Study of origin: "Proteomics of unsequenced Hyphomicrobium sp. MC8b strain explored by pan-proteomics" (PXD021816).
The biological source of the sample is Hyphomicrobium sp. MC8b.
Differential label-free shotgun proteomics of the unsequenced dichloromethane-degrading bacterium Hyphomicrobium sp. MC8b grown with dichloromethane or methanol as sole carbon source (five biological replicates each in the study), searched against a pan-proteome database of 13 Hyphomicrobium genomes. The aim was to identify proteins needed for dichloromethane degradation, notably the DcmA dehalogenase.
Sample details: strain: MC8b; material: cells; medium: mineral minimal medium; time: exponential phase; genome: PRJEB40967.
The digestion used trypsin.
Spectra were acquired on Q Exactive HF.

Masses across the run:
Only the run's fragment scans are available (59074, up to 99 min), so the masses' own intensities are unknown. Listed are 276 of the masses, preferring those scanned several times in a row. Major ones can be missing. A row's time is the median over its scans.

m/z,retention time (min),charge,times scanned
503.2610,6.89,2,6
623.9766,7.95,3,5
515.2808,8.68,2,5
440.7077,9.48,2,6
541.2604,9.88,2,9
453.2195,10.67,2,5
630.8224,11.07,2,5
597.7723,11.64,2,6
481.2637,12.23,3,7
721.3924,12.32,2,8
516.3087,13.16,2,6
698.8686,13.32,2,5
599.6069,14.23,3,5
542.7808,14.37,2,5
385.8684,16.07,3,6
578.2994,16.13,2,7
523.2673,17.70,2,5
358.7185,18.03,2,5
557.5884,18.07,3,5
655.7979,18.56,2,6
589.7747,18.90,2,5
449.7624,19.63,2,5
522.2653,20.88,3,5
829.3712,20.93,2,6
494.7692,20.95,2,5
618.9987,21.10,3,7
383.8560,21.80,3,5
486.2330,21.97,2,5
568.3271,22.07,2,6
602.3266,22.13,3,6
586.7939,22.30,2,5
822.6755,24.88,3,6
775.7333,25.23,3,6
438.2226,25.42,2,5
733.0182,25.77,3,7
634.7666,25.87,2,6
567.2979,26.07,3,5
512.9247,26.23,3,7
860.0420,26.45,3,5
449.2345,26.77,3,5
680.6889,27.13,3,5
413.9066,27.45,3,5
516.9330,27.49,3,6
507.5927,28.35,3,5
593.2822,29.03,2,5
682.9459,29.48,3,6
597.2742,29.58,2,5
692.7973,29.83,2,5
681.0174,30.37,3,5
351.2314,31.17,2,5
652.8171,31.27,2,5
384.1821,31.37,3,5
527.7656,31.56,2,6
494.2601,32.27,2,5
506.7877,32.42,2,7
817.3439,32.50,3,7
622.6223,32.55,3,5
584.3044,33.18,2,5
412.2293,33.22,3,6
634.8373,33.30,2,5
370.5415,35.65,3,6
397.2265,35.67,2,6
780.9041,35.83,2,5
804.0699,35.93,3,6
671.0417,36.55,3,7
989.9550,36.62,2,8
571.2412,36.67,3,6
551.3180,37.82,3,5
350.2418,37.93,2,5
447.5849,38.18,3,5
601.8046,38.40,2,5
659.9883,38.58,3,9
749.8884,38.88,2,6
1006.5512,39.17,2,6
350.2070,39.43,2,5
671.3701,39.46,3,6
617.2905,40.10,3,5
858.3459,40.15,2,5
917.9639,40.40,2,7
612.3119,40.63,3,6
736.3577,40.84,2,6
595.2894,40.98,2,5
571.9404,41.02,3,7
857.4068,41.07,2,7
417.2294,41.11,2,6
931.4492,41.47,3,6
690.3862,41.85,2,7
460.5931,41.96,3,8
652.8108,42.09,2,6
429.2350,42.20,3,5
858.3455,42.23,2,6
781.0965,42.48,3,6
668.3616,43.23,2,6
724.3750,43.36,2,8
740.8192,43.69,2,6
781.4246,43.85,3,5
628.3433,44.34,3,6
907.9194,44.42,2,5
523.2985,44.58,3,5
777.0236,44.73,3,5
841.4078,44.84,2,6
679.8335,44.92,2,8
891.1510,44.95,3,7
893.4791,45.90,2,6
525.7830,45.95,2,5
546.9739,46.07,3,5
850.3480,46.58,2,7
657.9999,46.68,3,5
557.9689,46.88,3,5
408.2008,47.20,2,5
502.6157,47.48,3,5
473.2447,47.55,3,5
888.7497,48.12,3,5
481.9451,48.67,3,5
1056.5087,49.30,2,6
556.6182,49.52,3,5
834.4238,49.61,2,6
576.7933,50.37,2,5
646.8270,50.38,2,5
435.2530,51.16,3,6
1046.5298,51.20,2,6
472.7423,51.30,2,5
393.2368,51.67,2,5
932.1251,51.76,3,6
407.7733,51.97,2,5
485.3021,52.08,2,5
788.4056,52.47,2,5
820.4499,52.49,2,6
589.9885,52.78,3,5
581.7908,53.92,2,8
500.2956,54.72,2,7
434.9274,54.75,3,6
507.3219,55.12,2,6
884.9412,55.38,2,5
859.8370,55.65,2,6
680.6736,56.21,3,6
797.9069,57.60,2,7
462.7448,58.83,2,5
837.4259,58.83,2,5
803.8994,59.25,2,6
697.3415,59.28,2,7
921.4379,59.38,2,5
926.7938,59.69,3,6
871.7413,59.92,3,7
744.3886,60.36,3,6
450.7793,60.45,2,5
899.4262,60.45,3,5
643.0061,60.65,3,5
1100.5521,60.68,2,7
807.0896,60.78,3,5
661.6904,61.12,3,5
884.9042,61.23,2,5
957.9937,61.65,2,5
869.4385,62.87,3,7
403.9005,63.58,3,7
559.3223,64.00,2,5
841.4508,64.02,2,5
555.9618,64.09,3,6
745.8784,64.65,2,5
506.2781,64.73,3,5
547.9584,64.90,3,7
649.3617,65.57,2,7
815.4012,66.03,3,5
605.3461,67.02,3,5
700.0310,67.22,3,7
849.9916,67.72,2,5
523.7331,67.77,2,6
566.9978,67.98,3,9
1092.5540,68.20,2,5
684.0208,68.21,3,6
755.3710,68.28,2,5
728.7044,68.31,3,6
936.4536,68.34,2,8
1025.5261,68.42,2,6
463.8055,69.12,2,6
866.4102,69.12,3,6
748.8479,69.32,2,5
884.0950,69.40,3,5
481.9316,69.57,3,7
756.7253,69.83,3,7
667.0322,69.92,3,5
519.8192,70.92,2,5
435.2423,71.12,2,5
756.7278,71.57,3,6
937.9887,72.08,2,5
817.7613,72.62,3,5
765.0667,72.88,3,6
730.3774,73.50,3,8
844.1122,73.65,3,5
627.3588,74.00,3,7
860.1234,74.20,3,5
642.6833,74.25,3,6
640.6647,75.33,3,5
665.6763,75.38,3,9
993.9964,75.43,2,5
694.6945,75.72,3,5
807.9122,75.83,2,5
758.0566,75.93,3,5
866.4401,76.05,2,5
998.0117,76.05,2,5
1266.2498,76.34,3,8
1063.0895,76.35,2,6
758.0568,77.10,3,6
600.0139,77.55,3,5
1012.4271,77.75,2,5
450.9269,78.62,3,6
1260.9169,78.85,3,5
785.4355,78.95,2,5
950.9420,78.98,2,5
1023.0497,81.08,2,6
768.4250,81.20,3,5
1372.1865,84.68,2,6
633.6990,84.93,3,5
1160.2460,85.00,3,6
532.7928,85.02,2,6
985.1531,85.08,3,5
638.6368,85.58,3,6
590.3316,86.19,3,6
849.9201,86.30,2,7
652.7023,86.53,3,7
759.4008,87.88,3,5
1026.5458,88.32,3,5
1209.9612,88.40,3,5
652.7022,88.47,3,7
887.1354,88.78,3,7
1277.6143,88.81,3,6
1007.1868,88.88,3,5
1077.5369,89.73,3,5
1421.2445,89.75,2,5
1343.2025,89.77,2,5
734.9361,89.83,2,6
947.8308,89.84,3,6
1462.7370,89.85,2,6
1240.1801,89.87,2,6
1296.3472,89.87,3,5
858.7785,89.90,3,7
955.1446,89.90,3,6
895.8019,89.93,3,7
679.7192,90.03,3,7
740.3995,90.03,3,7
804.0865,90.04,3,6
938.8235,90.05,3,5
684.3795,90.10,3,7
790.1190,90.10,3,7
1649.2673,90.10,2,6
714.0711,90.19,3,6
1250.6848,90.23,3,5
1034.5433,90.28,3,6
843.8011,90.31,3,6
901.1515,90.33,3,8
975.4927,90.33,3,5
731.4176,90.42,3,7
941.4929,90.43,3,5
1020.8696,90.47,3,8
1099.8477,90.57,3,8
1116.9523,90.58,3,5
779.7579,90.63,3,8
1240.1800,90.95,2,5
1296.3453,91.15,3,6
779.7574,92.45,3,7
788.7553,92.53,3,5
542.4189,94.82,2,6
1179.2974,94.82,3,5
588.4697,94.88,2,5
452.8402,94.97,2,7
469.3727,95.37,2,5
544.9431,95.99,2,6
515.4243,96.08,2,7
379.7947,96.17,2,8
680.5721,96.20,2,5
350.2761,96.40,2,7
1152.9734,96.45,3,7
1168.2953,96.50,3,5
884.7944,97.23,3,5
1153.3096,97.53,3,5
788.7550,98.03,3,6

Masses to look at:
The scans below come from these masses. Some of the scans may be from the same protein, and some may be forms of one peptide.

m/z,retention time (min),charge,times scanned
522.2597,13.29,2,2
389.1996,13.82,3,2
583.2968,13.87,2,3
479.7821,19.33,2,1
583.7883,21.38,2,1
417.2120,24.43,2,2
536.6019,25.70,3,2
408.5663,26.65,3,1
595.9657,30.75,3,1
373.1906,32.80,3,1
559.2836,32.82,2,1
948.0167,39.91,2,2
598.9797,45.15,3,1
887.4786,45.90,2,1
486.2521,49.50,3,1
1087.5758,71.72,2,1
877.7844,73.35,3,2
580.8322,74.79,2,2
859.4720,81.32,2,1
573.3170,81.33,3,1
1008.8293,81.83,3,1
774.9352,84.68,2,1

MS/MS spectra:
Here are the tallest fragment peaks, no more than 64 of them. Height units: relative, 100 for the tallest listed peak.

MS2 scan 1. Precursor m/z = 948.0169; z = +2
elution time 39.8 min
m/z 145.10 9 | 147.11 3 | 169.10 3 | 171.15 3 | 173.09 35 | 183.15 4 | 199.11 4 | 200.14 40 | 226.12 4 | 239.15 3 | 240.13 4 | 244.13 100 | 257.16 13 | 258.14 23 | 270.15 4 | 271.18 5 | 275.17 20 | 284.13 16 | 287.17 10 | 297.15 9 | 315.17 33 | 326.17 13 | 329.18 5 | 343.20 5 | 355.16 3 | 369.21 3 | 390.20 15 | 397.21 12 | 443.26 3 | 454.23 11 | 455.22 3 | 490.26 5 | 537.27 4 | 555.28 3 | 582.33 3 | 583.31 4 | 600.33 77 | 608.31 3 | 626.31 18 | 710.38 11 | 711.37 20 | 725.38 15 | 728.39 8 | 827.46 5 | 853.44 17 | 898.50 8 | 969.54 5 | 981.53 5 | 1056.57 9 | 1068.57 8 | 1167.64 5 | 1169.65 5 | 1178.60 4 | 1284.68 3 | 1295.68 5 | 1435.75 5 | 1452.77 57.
Peak labels: 145.10: a_2; 169.10: PA internal; 173.09: b_2; 200.14: AK internal; 226.12: b_3-H2O; 244.13: b_3; 271.18: AAK internal; 284.13: PAD internal; 287.17: a_4; 297.15: b_4-H2O; 315.17: b_4; 326.17: VQ[Deamidated]P internal; 397.21: PADI internal; 443.26: b_5; 490.26: y_4; 1056.57: y_10; 1169.65: y_11; 1284.68: y_12; 1435.75: y_14-NH3; 1452.77: y_14
Best match: TAAAKPADIVAAVQ[Deamidated]PLSDR
Est. probability: 0.80
Protein: Inner membrane protein (SAMN04488557_3498, A0A1I7NTX4, Hyphomicrobium facile), if the peptide is right

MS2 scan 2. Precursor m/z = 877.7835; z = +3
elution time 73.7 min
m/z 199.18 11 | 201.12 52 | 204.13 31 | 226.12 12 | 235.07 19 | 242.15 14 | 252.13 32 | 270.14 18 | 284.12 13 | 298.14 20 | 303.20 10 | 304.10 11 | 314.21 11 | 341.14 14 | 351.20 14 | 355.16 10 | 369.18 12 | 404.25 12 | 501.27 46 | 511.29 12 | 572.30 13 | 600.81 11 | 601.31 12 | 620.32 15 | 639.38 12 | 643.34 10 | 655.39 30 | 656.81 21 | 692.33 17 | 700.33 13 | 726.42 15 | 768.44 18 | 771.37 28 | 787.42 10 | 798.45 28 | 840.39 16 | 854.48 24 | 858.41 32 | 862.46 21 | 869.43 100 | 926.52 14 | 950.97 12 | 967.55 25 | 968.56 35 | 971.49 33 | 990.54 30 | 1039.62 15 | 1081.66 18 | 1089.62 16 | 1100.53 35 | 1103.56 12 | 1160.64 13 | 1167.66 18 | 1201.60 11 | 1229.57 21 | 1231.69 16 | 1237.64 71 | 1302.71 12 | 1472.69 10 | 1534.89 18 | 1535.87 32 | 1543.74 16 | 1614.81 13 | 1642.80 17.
Peak labels: none made
Best match: no peptide assigned

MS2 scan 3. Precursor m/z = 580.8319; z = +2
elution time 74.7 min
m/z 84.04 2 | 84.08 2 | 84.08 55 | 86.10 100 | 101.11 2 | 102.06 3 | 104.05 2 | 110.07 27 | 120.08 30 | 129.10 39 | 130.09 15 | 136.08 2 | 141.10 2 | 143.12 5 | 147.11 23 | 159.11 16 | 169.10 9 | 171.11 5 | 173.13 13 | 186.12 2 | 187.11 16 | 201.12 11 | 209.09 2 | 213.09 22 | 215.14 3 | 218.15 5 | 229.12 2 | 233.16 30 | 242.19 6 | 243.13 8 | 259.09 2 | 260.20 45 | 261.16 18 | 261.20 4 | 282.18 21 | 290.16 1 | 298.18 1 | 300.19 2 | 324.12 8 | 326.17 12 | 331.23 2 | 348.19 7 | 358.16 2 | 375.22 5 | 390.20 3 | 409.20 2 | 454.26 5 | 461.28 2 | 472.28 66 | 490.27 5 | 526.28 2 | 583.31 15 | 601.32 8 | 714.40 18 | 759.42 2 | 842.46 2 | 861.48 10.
Peak labels: 84.04: imm(E-H2O); 84.08: imm(K-NH3); 86.10: imm(L/I); 101.11: imm(K); 102.06: imm(E); 120.08: imm(F); 129.10: y_1-H2O; 130.09: y_1-NH3; 147.11: y_1; 159.11: a_2; 169.10: b_2-H2O; 173.13: SL-CO internal; 187.11: b_2; 201.12: SL internal; 213.09: PD internal; 215.14: IE-CO internal; 229.12: DI internal; 233.16: LF-CO internal; 242.19: y_2-H2O; 243.13: IE internal; 260.20: y_2; 261.16: LF internal; 282.18: b_3-H2O; 300.19: b_3; 326.17: PDI internal; 348.19: SLF internal; 375.22: y_3; 390.20: FIE internal; 454.26: y_4-H2O; 461.28: SLFI internal; 472.28: y_4; 583.31: y_5-H2O; 601.32: y_5; 714.40: y_6; 861.48: y_7
Best match: VSLFIEPDIK
Est. probability: 0.99
Protein: a variant or close relative of Pyridoxine 5'-phosphate synthase (pdxJ, A0A1I7N1T0, Hyphomicrobium facile)

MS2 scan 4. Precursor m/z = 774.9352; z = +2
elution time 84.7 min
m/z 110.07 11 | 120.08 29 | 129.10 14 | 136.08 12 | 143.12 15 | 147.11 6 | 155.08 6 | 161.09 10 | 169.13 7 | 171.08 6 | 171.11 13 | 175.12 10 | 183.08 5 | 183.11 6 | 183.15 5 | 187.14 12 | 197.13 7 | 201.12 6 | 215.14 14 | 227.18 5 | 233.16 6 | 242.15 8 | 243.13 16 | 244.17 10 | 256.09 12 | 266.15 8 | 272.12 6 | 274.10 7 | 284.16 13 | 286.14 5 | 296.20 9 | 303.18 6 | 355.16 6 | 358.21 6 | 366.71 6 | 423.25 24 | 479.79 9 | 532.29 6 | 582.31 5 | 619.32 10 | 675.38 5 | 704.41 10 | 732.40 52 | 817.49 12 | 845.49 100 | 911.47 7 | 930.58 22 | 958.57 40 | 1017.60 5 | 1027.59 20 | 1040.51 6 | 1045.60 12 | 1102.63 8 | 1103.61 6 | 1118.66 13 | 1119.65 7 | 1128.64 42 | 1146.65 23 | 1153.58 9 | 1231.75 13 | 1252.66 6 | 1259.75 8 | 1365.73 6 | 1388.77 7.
Peak labels: 120.08: imm(F); 161.09: y_2; 183.11: SI-H2O internal; 187.14: TL-CO internal; 197.13: TL-H2O internal; 201.12: SI internal; 215.14: TL internal; 227.18: IL internal; 243.13: LE internal; 272.12: y_3-H2O; 423.25: b_7 2+; 479.79: b_8 2+; 532.29: b_4; 619.32: b_5; 732.40: b_6; 817.49: a_7; 845.49: b_7; 930.58: a_8; 958.57: b_8; 1027.59: b_9-H2O; 1045.60: b_9; 1118.66: a_10; 1128.64: b_10-H2O; 1146.65: b_10; 1388.77: b_12
Best match: RVFESILLSTLEAA
Est. probability: 0.99
Protein: Phosphoribosylformylglycinamidine synthase subunit PurQ (purQ, N0BE24, Hyphomicrobium denitrificans)

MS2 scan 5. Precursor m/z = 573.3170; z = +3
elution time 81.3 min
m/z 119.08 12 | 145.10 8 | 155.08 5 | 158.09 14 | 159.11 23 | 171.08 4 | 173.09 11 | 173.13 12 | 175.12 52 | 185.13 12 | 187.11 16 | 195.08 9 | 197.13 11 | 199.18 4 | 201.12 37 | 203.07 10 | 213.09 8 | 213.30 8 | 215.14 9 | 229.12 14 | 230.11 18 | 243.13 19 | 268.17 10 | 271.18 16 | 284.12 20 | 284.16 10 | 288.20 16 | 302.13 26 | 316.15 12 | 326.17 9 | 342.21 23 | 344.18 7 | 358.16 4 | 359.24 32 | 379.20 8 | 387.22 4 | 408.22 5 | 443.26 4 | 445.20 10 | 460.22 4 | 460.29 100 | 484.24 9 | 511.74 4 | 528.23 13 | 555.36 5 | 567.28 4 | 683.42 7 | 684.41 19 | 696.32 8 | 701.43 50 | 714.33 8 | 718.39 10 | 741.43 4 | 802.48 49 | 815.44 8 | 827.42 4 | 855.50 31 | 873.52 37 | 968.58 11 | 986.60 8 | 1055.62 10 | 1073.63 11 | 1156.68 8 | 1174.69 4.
Peak labels: 145.10: AT-CO internal; 155.08: AT-H2O internal; 158.09: y_1-NH3; 159.11: a_2; 173.09: AT internal; 173.13: SL-CO internal; 175.12: y_1; 185.13: LA internal; 187.11: b_2; 197.13: LT-H2O internal; 201.12: SL internal; 203.07: SD internal; 215.14: LT internal; 229.12: DL internal; 230.11: TQ internal; 243.13: LE internal; 271.18: y_2-NH3; 284.12: b_3-H2O; 288.20: y_2; 302.13: b_3; 316.15: SDL internal; 326.17: LET-H2O internal; 342.21: y_3-NH3; 344.18: LET internal; 358.16: DLE internal; 359.24: y_3; 443.26: y_4-NH3; 445.20: SDLE internal; 460.29: y_4; 555.36: y_5-H2O; 683.42: y_6-H2O; 684.41: y_6-NH3; 701.43: y_6; 714.33: b_7-H2O; 802.48: y_7; 827.42: b_8-H2O; 855.50: y_8-H2O; 873.52: y_8; 968.58: y_9-H2O; 986.60: y_9; 1055.62: y_10-H2O; 1073.63: y_10
Best match: VSDLETSLATQLTALR
Est. probability: 0.99
Protein: Inner membrane protein (SAMN04488557_3498, A0A1I7NTX4, Hyphomicrobium facile)

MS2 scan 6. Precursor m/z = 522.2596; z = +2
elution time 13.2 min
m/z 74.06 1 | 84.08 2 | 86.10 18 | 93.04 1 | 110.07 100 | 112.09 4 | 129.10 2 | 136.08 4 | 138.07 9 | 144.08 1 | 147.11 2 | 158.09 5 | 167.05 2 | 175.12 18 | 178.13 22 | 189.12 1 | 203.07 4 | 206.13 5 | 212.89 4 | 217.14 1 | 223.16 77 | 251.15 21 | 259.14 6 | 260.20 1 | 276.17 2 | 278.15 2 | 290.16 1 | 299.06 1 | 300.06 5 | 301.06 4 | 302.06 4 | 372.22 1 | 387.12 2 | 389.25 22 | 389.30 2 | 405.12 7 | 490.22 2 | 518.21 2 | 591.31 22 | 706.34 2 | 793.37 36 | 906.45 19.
Peak labels: 74.06: imm(T); 86.10: imm(L/I); 110.07: imm(H); 112.09: imm(R-NH3); 158.09: y_1-NH3; 175.12: y_1; 203.07: SD internal; 223.16: a_2; 251.15: b_2; 259.14: y_2-NH3; 276.17: y_2; 372.22: y_3-NH3; 389.25: y_3; 405.12: SDSD internal; 591.31: y_5; 706.34: y_6; 793.37: y_7; 906.45: y_8
Best match: HISDSDITR
Est. probability: 0.99
Protein: Pyridoxine 5'-phosphate synthase (pdxJ, A0A1I7N1T0, Hyphomicrobium facile)

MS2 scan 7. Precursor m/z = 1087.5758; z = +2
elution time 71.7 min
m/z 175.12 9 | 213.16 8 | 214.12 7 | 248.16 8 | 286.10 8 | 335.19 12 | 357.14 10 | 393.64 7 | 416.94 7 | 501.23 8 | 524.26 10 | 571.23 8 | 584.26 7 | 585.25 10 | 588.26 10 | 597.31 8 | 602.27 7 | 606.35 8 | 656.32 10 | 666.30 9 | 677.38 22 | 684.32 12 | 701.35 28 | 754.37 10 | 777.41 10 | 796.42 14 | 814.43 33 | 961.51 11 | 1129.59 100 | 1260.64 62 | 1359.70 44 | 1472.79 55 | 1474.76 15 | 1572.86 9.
Peak labels: none made
Best match: no reliable match

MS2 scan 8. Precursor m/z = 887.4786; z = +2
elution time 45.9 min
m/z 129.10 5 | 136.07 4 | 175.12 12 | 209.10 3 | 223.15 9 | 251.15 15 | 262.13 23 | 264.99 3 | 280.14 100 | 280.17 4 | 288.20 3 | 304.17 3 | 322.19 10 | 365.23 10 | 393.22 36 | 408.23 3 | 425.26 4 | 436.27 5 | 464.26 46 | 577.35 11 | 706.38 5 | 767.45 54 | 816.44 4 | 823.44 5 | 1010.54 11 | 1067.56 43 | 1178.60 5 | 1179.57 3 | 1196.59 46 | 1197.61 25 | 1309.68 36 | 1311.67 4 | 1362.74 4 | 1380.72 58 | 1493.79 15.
Peak labels: 175.12: y_1; 209.10: AH internal; 223.15: HL-CO internal; 251.15: HL internal; 262.13: b_3-H2O; 280.14: b_3; 288.20: y_2; 322.19: AHL internal; 365.23: a_4; 393.22: b_4; 408.23: y_3-NH3; 425.26: y_3; 436.27: a_5; 464.26: b_5; 577.35: b_6; 706.38: b_7; 767.45: y_7; 1010.54: y_10; 1067.56: y_11; 1178.60: y_12-H2O; 1179.57: y_12-NH3; 1196.59: y_12; 1309.68: y_13; 1380.72: y_14; 1493.79: y_15
Best match: AAHLAIEGGADGITAHLR isolated at M+1
Est. probability: 0.99
Protein: Pyridoxine 5'-phosphate synthase (pdxJ, A0A1I7N1T0, Hyphomicrobium facile)

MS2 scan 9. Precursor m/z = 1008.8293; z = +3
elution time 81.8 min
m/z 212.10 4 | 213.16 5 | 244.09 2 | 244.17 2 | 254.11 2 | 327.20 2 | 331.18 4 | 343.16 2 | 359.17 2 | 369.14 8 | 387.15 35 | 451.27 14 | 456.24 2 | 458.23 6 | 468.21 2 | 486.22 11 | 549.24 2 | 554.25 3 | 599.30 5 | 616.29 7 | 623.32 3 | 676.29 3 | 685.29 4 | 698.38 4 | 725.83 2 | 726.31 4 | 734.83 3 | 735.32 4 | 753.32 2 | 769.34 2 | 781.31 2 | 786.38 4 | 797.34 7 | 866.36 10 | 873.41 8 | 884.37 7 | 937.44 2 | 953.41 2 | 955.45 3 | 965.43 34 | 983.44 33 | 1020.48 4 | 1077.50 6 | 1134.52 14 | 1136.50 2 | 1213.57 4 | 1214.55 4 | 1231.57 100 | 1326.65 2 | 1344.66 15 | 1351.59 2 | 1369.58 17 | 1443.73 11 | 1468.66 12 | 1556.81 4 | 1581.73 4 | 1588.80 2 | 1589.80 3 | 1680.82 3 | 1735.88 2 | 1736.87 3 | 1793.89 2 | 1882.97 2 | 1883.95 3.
Peak labels: 212.10: PGG internal; 213.16: VI internal; 244.09: GDA internal; 359.17: PGGF internal; 387.15: PSSD internal; 451.27: y_3; 486.22: PSSDV internal; 554.25: b_4; 599.30: PSSDVI internal; 616.29: y_11 2+; 623.32: y_5; 676.29: b_13-H2O 2+; 685.29: b_13 2+; 725.83: b_14-H2O 2+; 734.83: b_14 2+; 769.34: a_7; 786.38: y_6; 797.34: b_7; 866.36: b_8-H2O; 873.41: y_7; 884.37: b_8; 955.45: a_9; 965.43: b_9-H2O; 983.44: b_9; 1020.48: y_8; 1077.50: y_9; 1134.52: y_10; 1213.57: y_11-H2O; 1214.55: y_11-NH3; 1231.57: y_11; 1326.65: y_12-H2O; 1344.66: y_12; 1369.58: b_13; 1443.73: y_13; 1468.66: b_14; 1556.81: y_14; 1581.73: b_15; 1793.89: b_17
Best match: MVWHGDASVPSSDVIVLPGGFSYGDYLR
Est. probability: 0.90
Protein: Phosphoribosylformylglycinamidine synthase subunit PurQ (purQ, N0BE24, Hyphomicrobium denitrificans)

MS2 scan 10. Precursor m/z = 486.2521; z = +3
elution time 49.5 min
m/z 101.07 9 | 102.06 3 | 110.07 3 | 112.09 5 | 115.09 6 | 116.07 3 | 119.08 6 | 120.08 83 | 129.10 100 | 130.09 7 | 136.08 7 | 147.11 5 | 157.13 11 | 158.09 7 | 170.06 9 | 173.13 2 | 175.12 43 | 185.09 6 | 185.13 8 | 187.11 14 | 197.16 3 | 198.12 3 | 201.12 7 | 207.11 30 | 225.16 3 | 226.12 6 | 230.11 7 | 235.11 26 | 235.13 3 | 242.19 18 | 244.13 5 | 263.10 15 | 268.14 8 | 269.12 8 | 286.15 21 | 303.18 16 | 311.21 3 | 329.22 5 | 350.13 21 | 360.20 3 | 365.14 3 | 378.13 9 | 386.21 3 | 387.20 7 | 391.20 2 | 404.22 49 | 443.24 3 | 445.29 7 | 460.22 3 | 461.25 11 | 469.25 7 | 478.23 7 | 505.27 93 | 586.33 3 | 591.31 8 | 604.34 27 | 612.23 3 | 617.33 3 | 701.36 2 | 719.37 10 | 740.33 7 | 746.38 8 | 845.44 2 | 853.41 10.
Peak labels: 101.07: imm(Q); 112.09: imm(R-NH3); 120.08: imm(F); 158.09: y_1-NH3; 173.13: VT-CO internal; 175.12: y_1; 201.12: VT internal; 207.11: SF-CO internal; 225.16: b_2-NH3; 230.11: TQ internal; 235.11: SF internal; 242.19: b_2; 263.10: FD internal; 286.15: y_2-NH3; 303.18: y_2; 311.21: b_3-H2O; 329.22: b_3; 350.13: SFD internal; 378.13: DFD internal; 386.21: y_3-H2O; 387.20: y_3-NH3; 404.22: y_3; 505.27: y_4; 586.33: y_5-H2O; 591.31: b_5; 604.34: y_5; 701.36: y_6-H2O; 719.37: y_6; 853.41: b_7
Best match: VK[Methyl]SFDFDVTTQR
Est. probability: 0.90
Protein: Family 5 extracellular solute-binding protein (HYPDE_37423, N0BFD2, Hyphomicrobium denitrificans)

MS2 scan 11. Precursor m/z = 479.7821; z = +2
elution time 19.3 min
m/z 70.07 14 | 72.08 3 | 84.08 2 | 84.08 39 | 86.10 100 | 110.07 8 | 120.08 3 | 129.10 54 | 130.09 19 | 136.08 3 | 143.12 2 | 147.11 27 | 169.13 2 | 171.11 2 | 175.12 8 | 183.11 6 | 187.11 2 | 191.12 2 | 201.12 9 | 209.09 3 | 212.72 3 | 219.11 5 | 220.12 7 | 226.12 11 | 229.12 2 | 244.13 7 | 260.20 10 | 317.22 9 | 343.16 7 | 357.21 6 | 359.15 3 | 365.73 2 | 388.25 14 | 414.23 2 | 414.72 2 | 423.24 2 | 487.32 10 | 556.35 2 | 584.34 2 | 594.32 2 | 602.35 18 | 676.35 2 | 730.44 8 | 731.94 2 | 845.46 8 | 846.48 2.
Peak labels: 72.08: imm(V); 84.08: imm(K-NH3); 86.10: imm(L/I); 129.10: y_1-H2O; 130.09: y_1-NH3; 143.12: VA-CO internal; 147.11: y_1; 171.11: VA internal; 201.12: a_2; 229.12: b_2; 244.13: DK internal; 260.20: y_2; 317.22: y_3; 343.16: DVAG internal; 357.21: b_3; 359.15: DKD internal; 365.73: y_7 2+; 388.25: y_4; 414.23: y_8-H2O 2+; 414.72: y_8-NH3 2+; 423.24: y_8 2+; 487.32: y_5; 584.34: y_6-H2O; 602.35: y_6; 730.44: y_7; 845.46: y_8
Best match: IDKDVAGLK
Est. probability: 0.99
Protein: Inner membrane protein (SAMN04488557_3498, A0A1I7NTX4, Hyphomicrobium facile)

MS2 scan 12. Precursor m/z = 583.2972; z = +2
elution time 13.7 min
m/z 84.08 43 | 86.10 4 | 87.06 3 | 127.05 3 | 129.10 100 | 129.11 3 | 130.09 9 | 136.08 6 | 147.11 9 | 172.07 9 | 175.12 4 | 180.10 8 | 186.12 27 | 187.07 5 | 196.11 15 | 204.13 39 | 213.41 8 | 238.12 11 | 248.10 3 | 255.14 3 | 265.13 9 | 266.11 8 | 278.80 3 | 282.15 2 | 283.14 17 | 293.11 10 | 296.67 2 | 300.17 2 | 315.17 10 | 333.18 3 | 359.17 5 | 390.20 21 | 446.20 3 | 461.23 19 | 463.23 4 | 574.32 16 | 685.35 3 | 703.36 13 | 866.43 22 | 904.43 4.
Peak labels: 84.08: imm(K-NH3); 86.10: imm(L/I); 87.06: a_1; 129.10: y_1-H2O; 130.09: y_1-NH3; 136.08: imm(Y); 147.11: y_1; 172.07: b_2; 186.12: y_2-H2O; 187.07: GE internal; 204.13: y_2; 282.15: b_3-H2O; 283.14: b_3-NH3; 293.11: YE internal; 300.17: b_3; 315.17: y_3-H2O; 333.18: y_3; 390.20: y_4; 446.20: b_4-NH3; 461.23: y_5; 463.23: b_4; 574.32: y_6; 685.35: y_7-H2O; 703.36: y_7; 866.43: y_8
Best match: NGKYELAGEGK
Est. probability: 0.99

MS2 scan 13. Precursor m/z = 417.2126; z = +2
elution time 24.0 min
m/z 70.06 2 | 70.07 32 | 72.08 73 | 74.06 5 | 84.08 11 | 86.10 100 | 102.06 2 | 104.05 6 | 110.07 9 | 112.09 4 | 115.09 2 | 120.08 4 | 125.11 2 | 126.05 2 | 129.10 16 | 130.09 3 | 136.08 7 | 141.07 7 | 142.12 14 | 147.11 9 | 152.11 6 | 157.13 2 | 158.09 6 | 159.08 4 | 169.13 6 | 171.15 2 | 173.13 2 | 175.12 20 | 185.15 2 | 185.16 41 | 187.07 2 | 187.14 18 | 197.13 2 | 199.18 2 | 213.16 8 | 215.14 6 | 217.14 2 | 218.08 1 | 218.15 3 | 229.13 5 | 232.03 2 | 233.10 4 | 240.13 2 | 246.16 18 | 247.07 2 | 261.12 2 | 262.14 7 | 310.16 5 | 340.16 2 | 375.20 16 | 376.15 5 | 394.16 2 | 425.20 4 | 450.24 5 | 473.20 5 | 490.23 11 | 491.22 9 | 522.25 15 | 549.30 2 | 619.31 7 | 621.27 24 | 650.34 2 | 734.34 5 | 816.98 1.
Peak labels: 72.08: imm(V); 86.10: imm(L/I); 102.06: imm(E); 104.05: imm(M); 112.09: imm(R-NH3); 158.09: y_1-NH3; 175.12: y_1; 185.16: a_2; 213.16: b_2; 229.13: y_2-NH3; 246.16: y_2; 247.07: MD internal; 375.20: y_3; 473.20: y_4-NH3; 490.23: y_4; 621.27: y_5; 734.34: y_6
Best match: VLMDEAR
Est. probability: 0.99
Protein: Pyridoxine 5'-phosphate synthase (pdxJ, A0A1I7N1T0, Hyphomicrobium facile)

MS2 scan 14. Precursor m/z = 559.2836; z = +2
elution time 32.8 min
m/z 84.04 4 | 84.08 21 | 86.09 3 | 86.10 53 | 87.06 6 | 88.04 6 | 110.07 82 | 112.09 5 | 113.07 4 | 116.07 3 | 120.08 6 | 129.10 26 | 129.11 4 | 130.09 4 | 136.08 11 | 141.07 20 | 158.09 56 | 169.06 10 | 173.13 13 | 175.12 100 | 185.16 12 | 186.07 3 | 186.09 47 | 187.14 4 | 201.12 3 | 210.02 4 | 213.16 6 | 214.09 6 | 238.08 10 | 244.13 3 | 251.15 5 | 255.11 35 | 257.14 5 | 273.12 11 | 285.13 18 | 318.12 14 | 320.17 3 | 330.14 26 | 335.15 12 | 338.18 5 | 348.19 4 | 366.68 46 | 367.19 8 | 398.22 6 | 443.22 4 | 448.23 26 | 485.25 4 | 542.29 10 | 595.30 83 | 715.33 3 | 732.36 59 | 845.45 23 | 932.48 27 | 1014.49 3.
Peak labels: 86.10: imm(L/I); 87.06: a_1; 110.07: imm(H); 112.09: imm(R-NH3); 120.08: imm(F); 129.11: imm(R); 158.09: a_2; 169.06: b_2-NH3; 173.13: SL-CO internal; 175.12: y_1; 186.09: b_2; 201.12: SL internal; 251.15: LH internal; 255.11: b_3-H2O; 257.14: HF-CO internal; 273.12: b_3; 285.13: HF internal; 318.12: y_2-NH3; 320.17: SLH-H2O internal; 335.15: y_2; 338.18: SLH internal; 366.68: y_5 2+; 398.22: LHF internal; 448.23: y_3; 485.25: SLHF internal; 595.30: y_4; 715.33: y_5-NH3; 732.36: y_5; 845.45: y_6; 932.48: y_7
Best match: NASLHFIC[Carbamidomethyl]R
Est. probability: 0.99
Protein: Phosphoribosylformylglycinamidine synthase subunit PurQ (purQ, N0BE24, Hyphomicrobium denitrificans)

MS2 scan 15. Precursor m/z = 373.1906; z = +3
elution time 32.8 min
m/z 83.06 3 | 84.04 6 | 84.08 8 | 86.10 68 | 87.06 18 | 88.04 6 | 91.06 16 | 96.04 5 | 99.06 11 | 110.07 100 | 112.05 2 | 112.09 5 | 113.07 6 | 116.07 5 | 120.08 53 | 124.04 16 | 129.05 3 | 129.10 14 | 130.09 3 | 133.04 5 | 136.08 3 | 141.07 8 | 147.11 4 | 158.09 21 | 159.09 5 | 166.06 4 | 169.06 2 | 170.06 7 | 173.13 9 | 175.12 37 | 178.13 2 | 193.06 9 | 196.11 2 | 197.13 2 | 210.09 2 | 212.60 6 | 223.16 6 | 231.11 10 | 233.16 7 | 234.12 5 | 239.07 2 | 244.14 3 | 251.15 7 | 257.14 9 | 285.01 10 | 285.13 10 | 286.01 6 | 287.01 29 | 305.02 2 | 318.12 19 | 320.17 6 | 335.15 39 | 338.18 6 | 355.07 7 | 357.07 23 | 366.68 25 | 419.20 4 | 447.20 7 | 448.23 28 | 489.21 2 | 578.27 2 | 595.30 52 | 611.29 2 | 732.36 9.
The same neutral mass as scan 14, at another charge and at about the same time. Recurring here: scan 14's y_1, y_2, y_3, y_4, y_5 and y_5 2+.
Peak labels: 86.10: imm(L/I); 87.06: a_1; 110.07: imm(H); 112.09: imm(R-NH3); 120.08: imm(F); 133.04: imm(C(cam)); 158.09: a_2; 169.06: b_2-NH3; 175.12: y_1; 223.16: LH-CO internal; 251.15: LH internal; 257.14: HF-CO internal; 285.13: HF internal; 318.12: y_2-NH3; 320.17: SLH-H2O internal; 335.15: y_2; 338.18: SLH internal; 366.68: y_5 2+; 448.23: y_3; 578.27: y_4-NH3; 595.30: y_4; 732.36: y_5
Best match: NASLHFIC[Carbamidomethyl]R
Est. probability: 0.99
Protein: Phosphoribosylformylglycinamidine synthase subunit PurQ (purQ, N0BE24, Hyphomicrobium denitrificans)

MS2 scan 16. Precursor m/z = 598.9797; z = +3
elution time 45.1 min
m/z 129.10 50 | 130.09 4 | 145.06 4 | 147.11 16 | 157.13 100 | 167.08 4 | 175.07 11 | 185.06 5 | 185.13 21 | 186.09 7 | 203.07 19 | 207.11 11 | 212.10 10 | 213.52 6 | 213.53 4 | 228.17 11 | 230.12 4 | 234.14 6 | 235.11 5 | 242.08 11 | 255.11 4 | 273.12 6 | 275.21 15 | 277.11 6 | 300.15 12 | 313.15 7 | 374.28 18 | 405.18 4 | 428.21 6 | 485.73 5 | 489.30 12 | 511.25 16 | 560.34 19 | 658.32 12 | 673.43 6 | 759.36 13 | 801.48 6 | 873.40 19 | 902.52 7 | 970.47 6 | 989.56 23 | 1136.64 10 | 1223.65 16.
Peak labels: 129.10: y_1-H2O; 130.09: y_1-NH3; 145.06: SG internal; 147.11: y_1; 157.13: a_2; 175.07: DS-CO internal; 185.06: DS-H2O internal; 185.13: b_2; 186.09: GQ internal; 203.07: DS internal; 228.17: VK internal; 255.11: SGQ-H2O internal; 273.12: SGQ internal; 275.21: y_2; 300.15: b_3; 374.28: y_3; 428.21: QLAD internal; 489.30: y_4; 560.34: y_5; 673.43: y_6; 801.48: y_7
Best match: ALDSGQNFASQLADVKK isolated at M+3
Est. probability: 0.40
Other contenders: ALDSGQN[Deamidated]FASQLADVKK isolated at M+2 [0.40]; ALDSGQ[Deamidated]NFASQLADVKK isolated at M+2 [0.05]
Either deamidation, or the instrument picked a heavier isotope.
Protein: Inner membrane protein (SAMN04488557_3498, A0A1I7NTX4, Hyphomicrobium facile)

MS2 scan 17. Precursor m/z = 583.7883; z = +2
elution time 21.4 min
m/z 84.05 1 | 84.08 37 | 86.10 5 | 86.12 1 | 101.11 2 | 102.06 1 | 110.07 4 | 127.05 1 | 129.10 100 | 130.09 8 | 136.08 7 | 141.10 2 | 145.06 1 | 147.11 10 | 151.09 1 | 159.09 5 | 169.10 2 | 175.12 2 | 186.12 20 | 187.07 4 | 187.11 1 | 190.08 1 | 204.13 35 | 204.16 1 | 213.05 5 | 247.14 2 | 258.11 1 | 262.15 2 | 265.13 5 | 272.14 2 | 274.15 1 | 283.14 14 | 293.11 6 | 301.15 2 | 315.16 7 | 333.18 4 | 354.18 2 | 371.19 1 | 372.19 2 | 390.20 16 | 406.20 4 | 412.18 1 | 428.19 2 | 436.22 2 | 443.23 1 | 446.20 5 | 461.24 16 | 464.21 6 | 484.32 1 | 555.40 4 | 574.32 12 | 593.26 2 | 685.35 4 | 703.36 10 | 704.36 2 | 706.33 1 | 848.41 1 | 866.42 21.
Compared with scan 12, the neutral mass is about 0.98 Da heavier. Shared peaks include that scan's y_1, y_2, y_3, y_4, y_5, y_6, y_7 and y_8. Shifted by that mass: that scan's b_3 to 301.15, b_4 to 464.21.
Peak labels: 84.05: imm(E-H2O); 84.08: imm(K-NH3); 86.10: imm(L/I); 101.11: imm(K); 102.06: imm(E); 129.10: y_1-H2O; 130.09: y_1-NH3; 136.08: imm(Y); 145.06: a_2; 147.11: y_1; 186.12: y_2-H2O; 187.07: GE internal; 187.11: y_2-NH3; 204.13: y_2; 258.11: AGE internal; 283.14: b_3-H2O; 293.11: YE internal; 301.15: b_3; 315.16: y_3-H2O; 333.18: y_3; 371.19: ELAG internal; 372.19: y_4-H2O; 390.20: y_4; 406.20: YEL internal; 443.23: y_5-H2O; 446.20: b_4-H2O; 461.24: y_5; 464.21: b_4; 574.32: y_6; 593.26: b_5; 685.35: y_7-H2O; 703.36: y_7; 848.41: y_8-H2O; 866.42: y_8
Best match: N[Deamidated]GKYELAGEGK
Est. probability: 0.99

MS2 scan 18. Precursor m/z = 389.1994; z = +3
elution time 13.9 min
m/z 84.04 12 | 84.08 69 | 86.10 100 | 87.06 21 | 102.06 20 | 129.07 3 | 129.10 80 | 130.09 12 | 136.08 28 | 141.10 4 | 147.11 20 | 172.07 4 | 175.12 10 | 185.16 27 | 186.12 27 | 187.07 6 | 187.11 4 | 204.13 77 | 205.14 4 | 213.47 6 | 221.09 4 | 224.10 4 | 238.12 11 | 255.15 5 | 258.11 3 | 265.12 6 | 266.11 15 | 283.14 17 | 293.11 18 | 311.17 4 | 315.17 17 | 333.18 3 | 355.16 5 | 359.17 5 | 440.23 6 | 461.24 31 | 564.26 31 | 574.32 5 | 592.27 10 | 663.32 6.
Same neutral mass as scan 12, at another charge and at about the same time. The peaks in common include that scan's b_2, y_1, y_2, y_3, y_5 and y_6.
Peak labels: 84.04: imm(E-H2O); 84.08: imm(K-NH3); 86.10: imm(L/I); 87.06: a_1; 102.06: imm(E); 129.07: AG internal; 129.10: y_1-H2O; 130.09: y_1-NH3; 136.08: imm(Y); 147.11: y_1; 172.07: b_2; 186.12: y_2-H2O; 187.07: GE internal; 187.11: y_2-NH3; 204.13: y_2; 258.11: AGE internal; 283.14: b_3-NH3; 293.11: YE internal; 315.17: y_3-H2O; 333.18: y_3; 461.24: y_5; 574.32: y_6; 592.27: b_5
Best match: NGKYELAGEGK
Est. probability: 0.99

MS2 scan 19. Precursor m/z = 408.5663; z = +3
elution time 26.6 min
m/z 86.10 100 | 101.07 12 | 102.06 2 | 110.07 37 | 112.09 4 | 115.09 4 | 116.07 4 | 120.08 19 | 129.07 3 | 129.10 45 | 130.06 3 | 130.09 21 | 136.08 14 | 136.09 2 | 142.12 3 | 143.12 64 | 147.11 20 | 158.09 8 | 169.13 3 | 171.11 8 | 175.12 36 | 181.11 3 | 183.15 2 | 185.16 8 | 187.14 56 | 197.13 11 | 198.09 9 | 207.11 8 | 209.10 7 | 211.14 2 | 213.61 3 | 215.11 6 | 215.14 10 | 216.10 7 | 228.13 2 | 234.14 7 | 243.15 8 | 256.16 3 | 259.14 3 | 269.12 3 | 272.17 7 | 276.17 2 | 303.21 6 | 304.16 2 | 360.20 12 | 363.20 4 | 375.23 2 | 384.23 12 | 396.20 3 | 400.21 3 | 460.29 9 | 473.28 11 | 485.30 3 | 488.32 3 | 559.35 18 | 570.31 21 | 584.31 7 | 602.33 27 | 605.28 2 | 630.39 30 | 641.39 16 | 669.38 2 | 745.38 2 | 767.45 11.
Peak labels: 86.10: imm(L/I); 101.07: GA-CO internal; 110.07: imm(H); 112.09: imm(R-NH3); 129.07: GA internal; 143.12: a_2; 158.09: y_1-NH3; 171.11: b_2; 175.12: y_1; 181.11: AH-CO internal; 198.09: GAS-H2O internal; 209.10: AH internal; 216.10: GAS internal; 228.13: b_3; 256.16: AAI internal; 259.14: y_2-NH3; 276.17: y_2; 375.23: y_3; 384.23: y_7 2+; 488.32: y_4; 559.35: y_5; 630.39: y_6; 767.45: y_7
Best match: GLGASAHAAIVTR
Est. probability: 0.99
Protein: Glycerol-3-phosphate dehydrogenase [NAD(P)+] (gpsA, A0A1I7NU16, Hyphomicrobium facile)

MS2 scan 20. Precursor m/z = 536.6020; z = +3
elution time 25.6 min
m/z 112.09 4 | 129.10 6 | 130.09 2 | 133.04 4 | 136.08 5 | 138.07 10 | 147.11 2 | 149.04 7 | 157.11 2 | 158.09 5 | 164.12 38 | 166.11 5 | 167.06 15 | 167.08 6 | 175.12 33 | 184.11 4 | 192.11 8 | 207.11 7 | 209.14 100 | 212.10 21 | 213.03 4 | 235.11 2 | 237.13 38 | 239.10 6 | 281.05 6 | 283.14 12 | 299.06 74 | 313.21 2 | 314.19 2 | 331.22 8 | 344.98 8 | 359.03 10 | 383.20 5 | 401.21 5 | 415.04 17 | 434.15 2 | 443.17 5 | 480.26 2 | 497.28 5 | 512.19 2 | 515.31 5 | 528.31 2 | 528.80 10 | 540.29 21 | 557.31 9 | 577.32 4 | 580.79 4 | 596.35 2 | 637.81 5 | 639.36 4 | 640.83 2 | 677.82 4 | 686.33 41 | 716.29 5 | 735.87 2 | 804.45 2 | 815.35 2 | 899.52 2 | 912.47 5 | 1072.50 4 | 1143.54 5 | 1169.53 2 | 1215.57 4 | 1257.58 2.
Peak labels: 112.09: imm(R-NH3); 133.04: imm(C(cam)); 157.11: y_1-H2O; 158.09: y_1-NH3; 166.11: y_2 2+; 175.12: y_1; 184.11: PN-CO internal; 209.14: a_2; 212.10: PN internal; 237.13: b_2; 283.14: PNA internal; 313.21: y_2-H2O; 314.19: y_2-NH3; 331.22: y_2; 383.20: PER internal; 434.15: C[Carbamidomethyl]C[Carbamidomethyl]L internal; 443.17: PNAC[Carbamidomethyl] internal; 540.29: y_4-NH3; 557.31: y_4; 580.79: y_9 2+; 637.81: y_10 2+; 639.36: y_5-NH3; 677.82: y_11-NH3 2+; 686.33: y_11 2+; 716.29: PNAC[Carbamidomethyl]C[Carbamidomethyl]L internal; 735.87: y_12 2+; 912.47: y_7-NH3; 1072.50: y_8-NH3; 1143.54: y_9-NH3; 1257.58: y_10-NH3
Best match: HVPNAC[Carbamidomethyl]C[Carbamidomethyl]LVPERR
Est. probability: 0.99
Protein: Pyridoxine 5'-phosphate synthase (pdxJ, A0A1I7N1T0, Hyphomicrobium facile)

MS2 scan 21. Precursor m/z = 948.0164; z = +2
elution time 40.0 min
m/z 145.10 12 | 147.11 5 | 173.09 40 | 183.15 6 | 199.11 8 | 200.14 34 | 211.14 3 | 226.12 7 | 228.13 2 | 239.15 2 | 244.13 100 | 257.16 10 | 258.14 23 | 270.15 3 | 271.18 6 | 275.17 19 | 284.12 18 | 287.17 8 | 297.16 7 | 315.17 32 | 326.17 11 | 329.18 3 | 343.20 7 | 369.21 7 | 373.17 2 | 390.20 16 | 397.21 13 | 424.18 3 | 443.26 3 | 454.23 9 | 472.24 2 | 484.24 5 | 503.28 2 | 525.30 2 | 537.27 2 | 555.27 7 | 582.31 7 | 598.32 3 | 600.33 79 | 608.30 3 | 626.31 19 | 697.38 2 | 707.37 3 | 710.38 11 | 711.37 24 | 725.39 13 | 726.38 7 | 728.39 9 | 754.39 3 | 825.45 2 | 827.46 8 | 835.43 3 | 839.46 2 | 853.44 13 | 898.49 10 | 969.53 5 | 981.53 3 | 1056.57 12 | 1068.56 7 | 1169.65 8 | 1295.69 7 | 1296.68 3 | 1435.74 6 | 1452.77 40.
Peak labels: 145.10: a_2; 173.09: b_2; 226.12: b_3-H2O; 244.13: b_3; 271.18: AAK internal; 284.12: PAD internal; 287.17: a_4; 297.16: b_4-H2O; 315.17: b_4; 326.17: VQ[Deamidated]P internal; 397.21: PADI internal; 443.26: b_5; 726.38: b_8; 839.46: b_9; 1056.57: y_10; 1169.65: y_11; 1435.74: y_14-NH3; 1452.77: y_14
Best match: TAAAKPADIVAAVQ[Deamidated]PLSDR
Est. probability: 0.55
Protein: Inner membrane protein (SAMN04488557_3498, A0A1I7NTX4, Hyphomicrobium facile), if the peptide is right

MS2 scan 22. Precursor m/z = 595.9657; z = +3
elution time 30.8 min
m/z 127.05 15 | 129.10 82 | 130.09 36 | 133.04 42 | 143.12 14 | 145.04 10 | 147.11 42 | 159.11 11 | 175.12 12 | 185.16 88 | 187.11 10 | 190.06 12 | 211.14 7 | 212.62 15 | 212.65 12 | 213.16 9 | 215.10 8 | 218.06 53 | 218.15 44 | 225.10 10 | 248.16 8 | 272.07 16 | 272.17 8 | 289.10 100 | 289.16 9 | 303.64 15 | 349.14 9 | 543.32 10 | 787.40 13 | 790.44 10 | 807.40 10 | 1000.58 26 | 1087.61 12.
Peak labels: 129.10: y_1-H2O; 130.09: y_1-NH3; 133.04: a_1; 147.11: y_1; 159.11: y_3 2+; 187.11: DV-CO internal; 190.06: a_2; 211.14: PI internal; 215.10: DV internal; 218.06: b_2; 218.15: y_2; 225.10: HS internal; 289.10: b_3; 790.44: y_7; 1000.58: y_9; 1087.61: y_10
Best match: C[Carbamidomethyl]GAMAAHSPIMKDVVAK
Est. probability: 0.99
Protein: Phosphoribosylformylglycinamidine synthase subunit PurQ (purQ, N0BE24, Hyphomicrobium denitrificans)

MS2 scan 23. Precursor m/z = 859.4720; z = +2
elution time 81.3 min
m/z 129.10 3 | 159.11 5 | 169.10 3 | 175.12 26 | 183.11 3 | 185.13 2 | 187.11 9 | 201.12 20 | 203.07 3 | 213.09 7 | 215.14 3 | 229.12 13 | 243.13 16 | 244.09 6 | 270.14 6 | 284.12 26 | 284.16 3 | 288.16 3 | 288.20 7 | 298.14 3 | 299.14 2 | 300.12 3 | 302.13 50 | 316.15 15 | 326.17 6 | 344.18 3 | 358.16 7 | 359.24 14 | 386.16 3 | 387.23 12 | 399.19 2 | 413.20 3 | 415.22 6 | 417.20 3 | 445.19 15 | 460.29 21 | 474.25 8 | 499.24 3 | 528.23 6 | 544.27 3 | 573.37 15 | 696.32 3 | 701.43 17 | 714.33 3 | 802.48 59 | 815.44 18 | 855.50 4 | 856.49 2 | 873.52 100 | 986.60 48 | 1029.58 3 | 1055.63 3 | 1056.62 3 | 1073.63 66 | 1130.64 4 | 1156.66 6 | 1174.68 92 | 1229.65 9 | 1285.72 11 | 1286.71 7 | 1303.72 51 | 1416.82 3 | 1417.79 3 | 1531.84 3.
Same neutral mass as scan 5, at another charge and at about the same time. Recurring here: scan 5's y_2, y_3, y_4, y_6, y_7, y_8, y_9 and y_10.
Peak labels: 159.11: a_2; 169.10: b_2-H2O; 175.12: y_1; 183.11: SL-H2O internal; 185.13: LA internal; 187.11: b_2; 201.12: SL internal; 203.07: SD internal; 215.14: LT internal; 229.12: DL internal; 243.13: LE internal; 284.12: b_3-H2O; 288.20: y_2; 298.14: SDL-H2O internal; 302.13: b_3; 316.15: SDL internal; 326.17: LET-H2O internal; 344.18: LET internal; 358.16: DLE internal; 359.24: y_3; 387.23: a_4; 415.22: b_4; 445.19: SDLE internal; 460.29: y_4; 544.27: b_5; 573.37: y_5; 701.43: y_6; 714.33: b_7-H2O; 802.48: y_7; 855.50: y_8-H2O; 856.49: y_8-NH3; 873.52: y_8; 986.60: y_9; 1055.63: y_10-H2O; 1073.63: y_10; 1156.66: y_11-H2O; 1174.68: y_11; 1285.72: y_12-H2O; 1286.71: y_12-NH3; 1303.72: y_12; 1416.82: y_13; 1531.84: y_14
Best match: VSDLETSLATQLTALR
Est. probability: 0.99
Protein: Inner membrane protein (SAMN04488557_3498, A0A1I7NTX4, Hyphomicrobium facile)
Looks chimeric with: AGDMIAETLPPLEFGR (2+, m/z 858.93): 244.09: b_3; 815.44: y_7; 1029.58: y_9; 1229.65: y_11

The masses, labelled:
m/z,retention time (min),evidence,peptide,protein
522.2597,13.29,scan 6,HISDSDITR,pdxJ
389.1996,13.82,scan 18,NGKYELAGEGK,-
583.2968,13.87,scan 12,NGKYELAGEGK,-
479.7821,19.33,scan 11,IDKDVAGLK,Inner membrane protein (A0A1I7NTX4)
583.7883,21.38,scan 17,N[Deamidated]GKYELAGEGK,-
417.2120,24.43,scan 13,VLMDEAR,pdxJ
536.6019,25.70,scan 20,HVPNAC[Carbamidomethyl]C[Carbamidomethyl]LVPERR,pdxJ
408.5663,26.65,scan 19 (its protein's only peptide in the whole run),GLGASAHAAIVTR,gpsA (rests on one peptide)
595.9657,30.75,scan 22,C[Carbamidomethyl]GAMAAHSPIMKDVVAK,purQ
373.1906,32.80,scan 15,NASLHFIC[Carbamidomethyl]R,purQ
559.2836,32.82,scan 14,NASLHFIC[Carbamidomethyl]R,purQ
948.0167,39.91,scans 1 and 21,TAAAKPADIVAAVQ[Deamidated]PLSDR (uncertain),"Inner membrane protein (A0A1I7NTX4), if the peptide is right"
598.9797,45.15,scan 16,ALDSGQNFASQLADVKK isolated at M+3 (uncertain),Inner membrane protein (A0A1I7NTX4)
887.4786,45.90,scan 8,AAHLAIEGGADGITAHLR isolated at M+1,pdxJ
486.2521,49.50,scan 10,VK[Methyl]SFDFDVTTQR,Family 5 extracellular solute-binding protein (N0BFD2)
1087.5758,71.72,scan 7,unknown,-
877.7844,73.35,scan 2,unknown,-
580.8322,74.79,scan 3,VSLFIEPDIK,a variant or close relative of pdxJ
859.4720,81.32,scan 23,VSDLETSLATQLTALR,Inner membrane protein (A0A1I7NTX4)
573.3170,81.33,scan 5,VSDLETSLATQLTALR,Inner membrane protein (A0A1I7NTX4)
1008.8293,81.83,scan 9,MVWHGDASVPSSDVIVLPGGFSYGDYLR,purQ
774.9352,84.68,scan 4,RVFESILLSTLEAA,purQ

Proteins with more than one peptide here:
- Scans 3, 6, 8, 13 and 20: 5 peptides of Pyridoxine 5'-phosphate synthase (pdxJ, A0A1I7N1T0, Hyphomicrobium facile) or of its close relatives.
- Scans 4, 9, 14, 15 and 22: 4 peptides of Phosphoribosylformylglycinamidine synthase subunit PurQ (purQ, N0BE24, Hyphomicrobium denitrificans). These scans cover residues 32-76, 106-114 and 220-233 of its 234 residues.
- Scans 5, 11, 16 and 23: 3 peptides of Inner membrane protein (SAMN04488557_3498, A0A1I7NTX4, Hyphomicrobium facile). These scans cover residues 264-279, 307-315 and 413-429 of its 576 residues. Scans 1 and 21 may belong here too.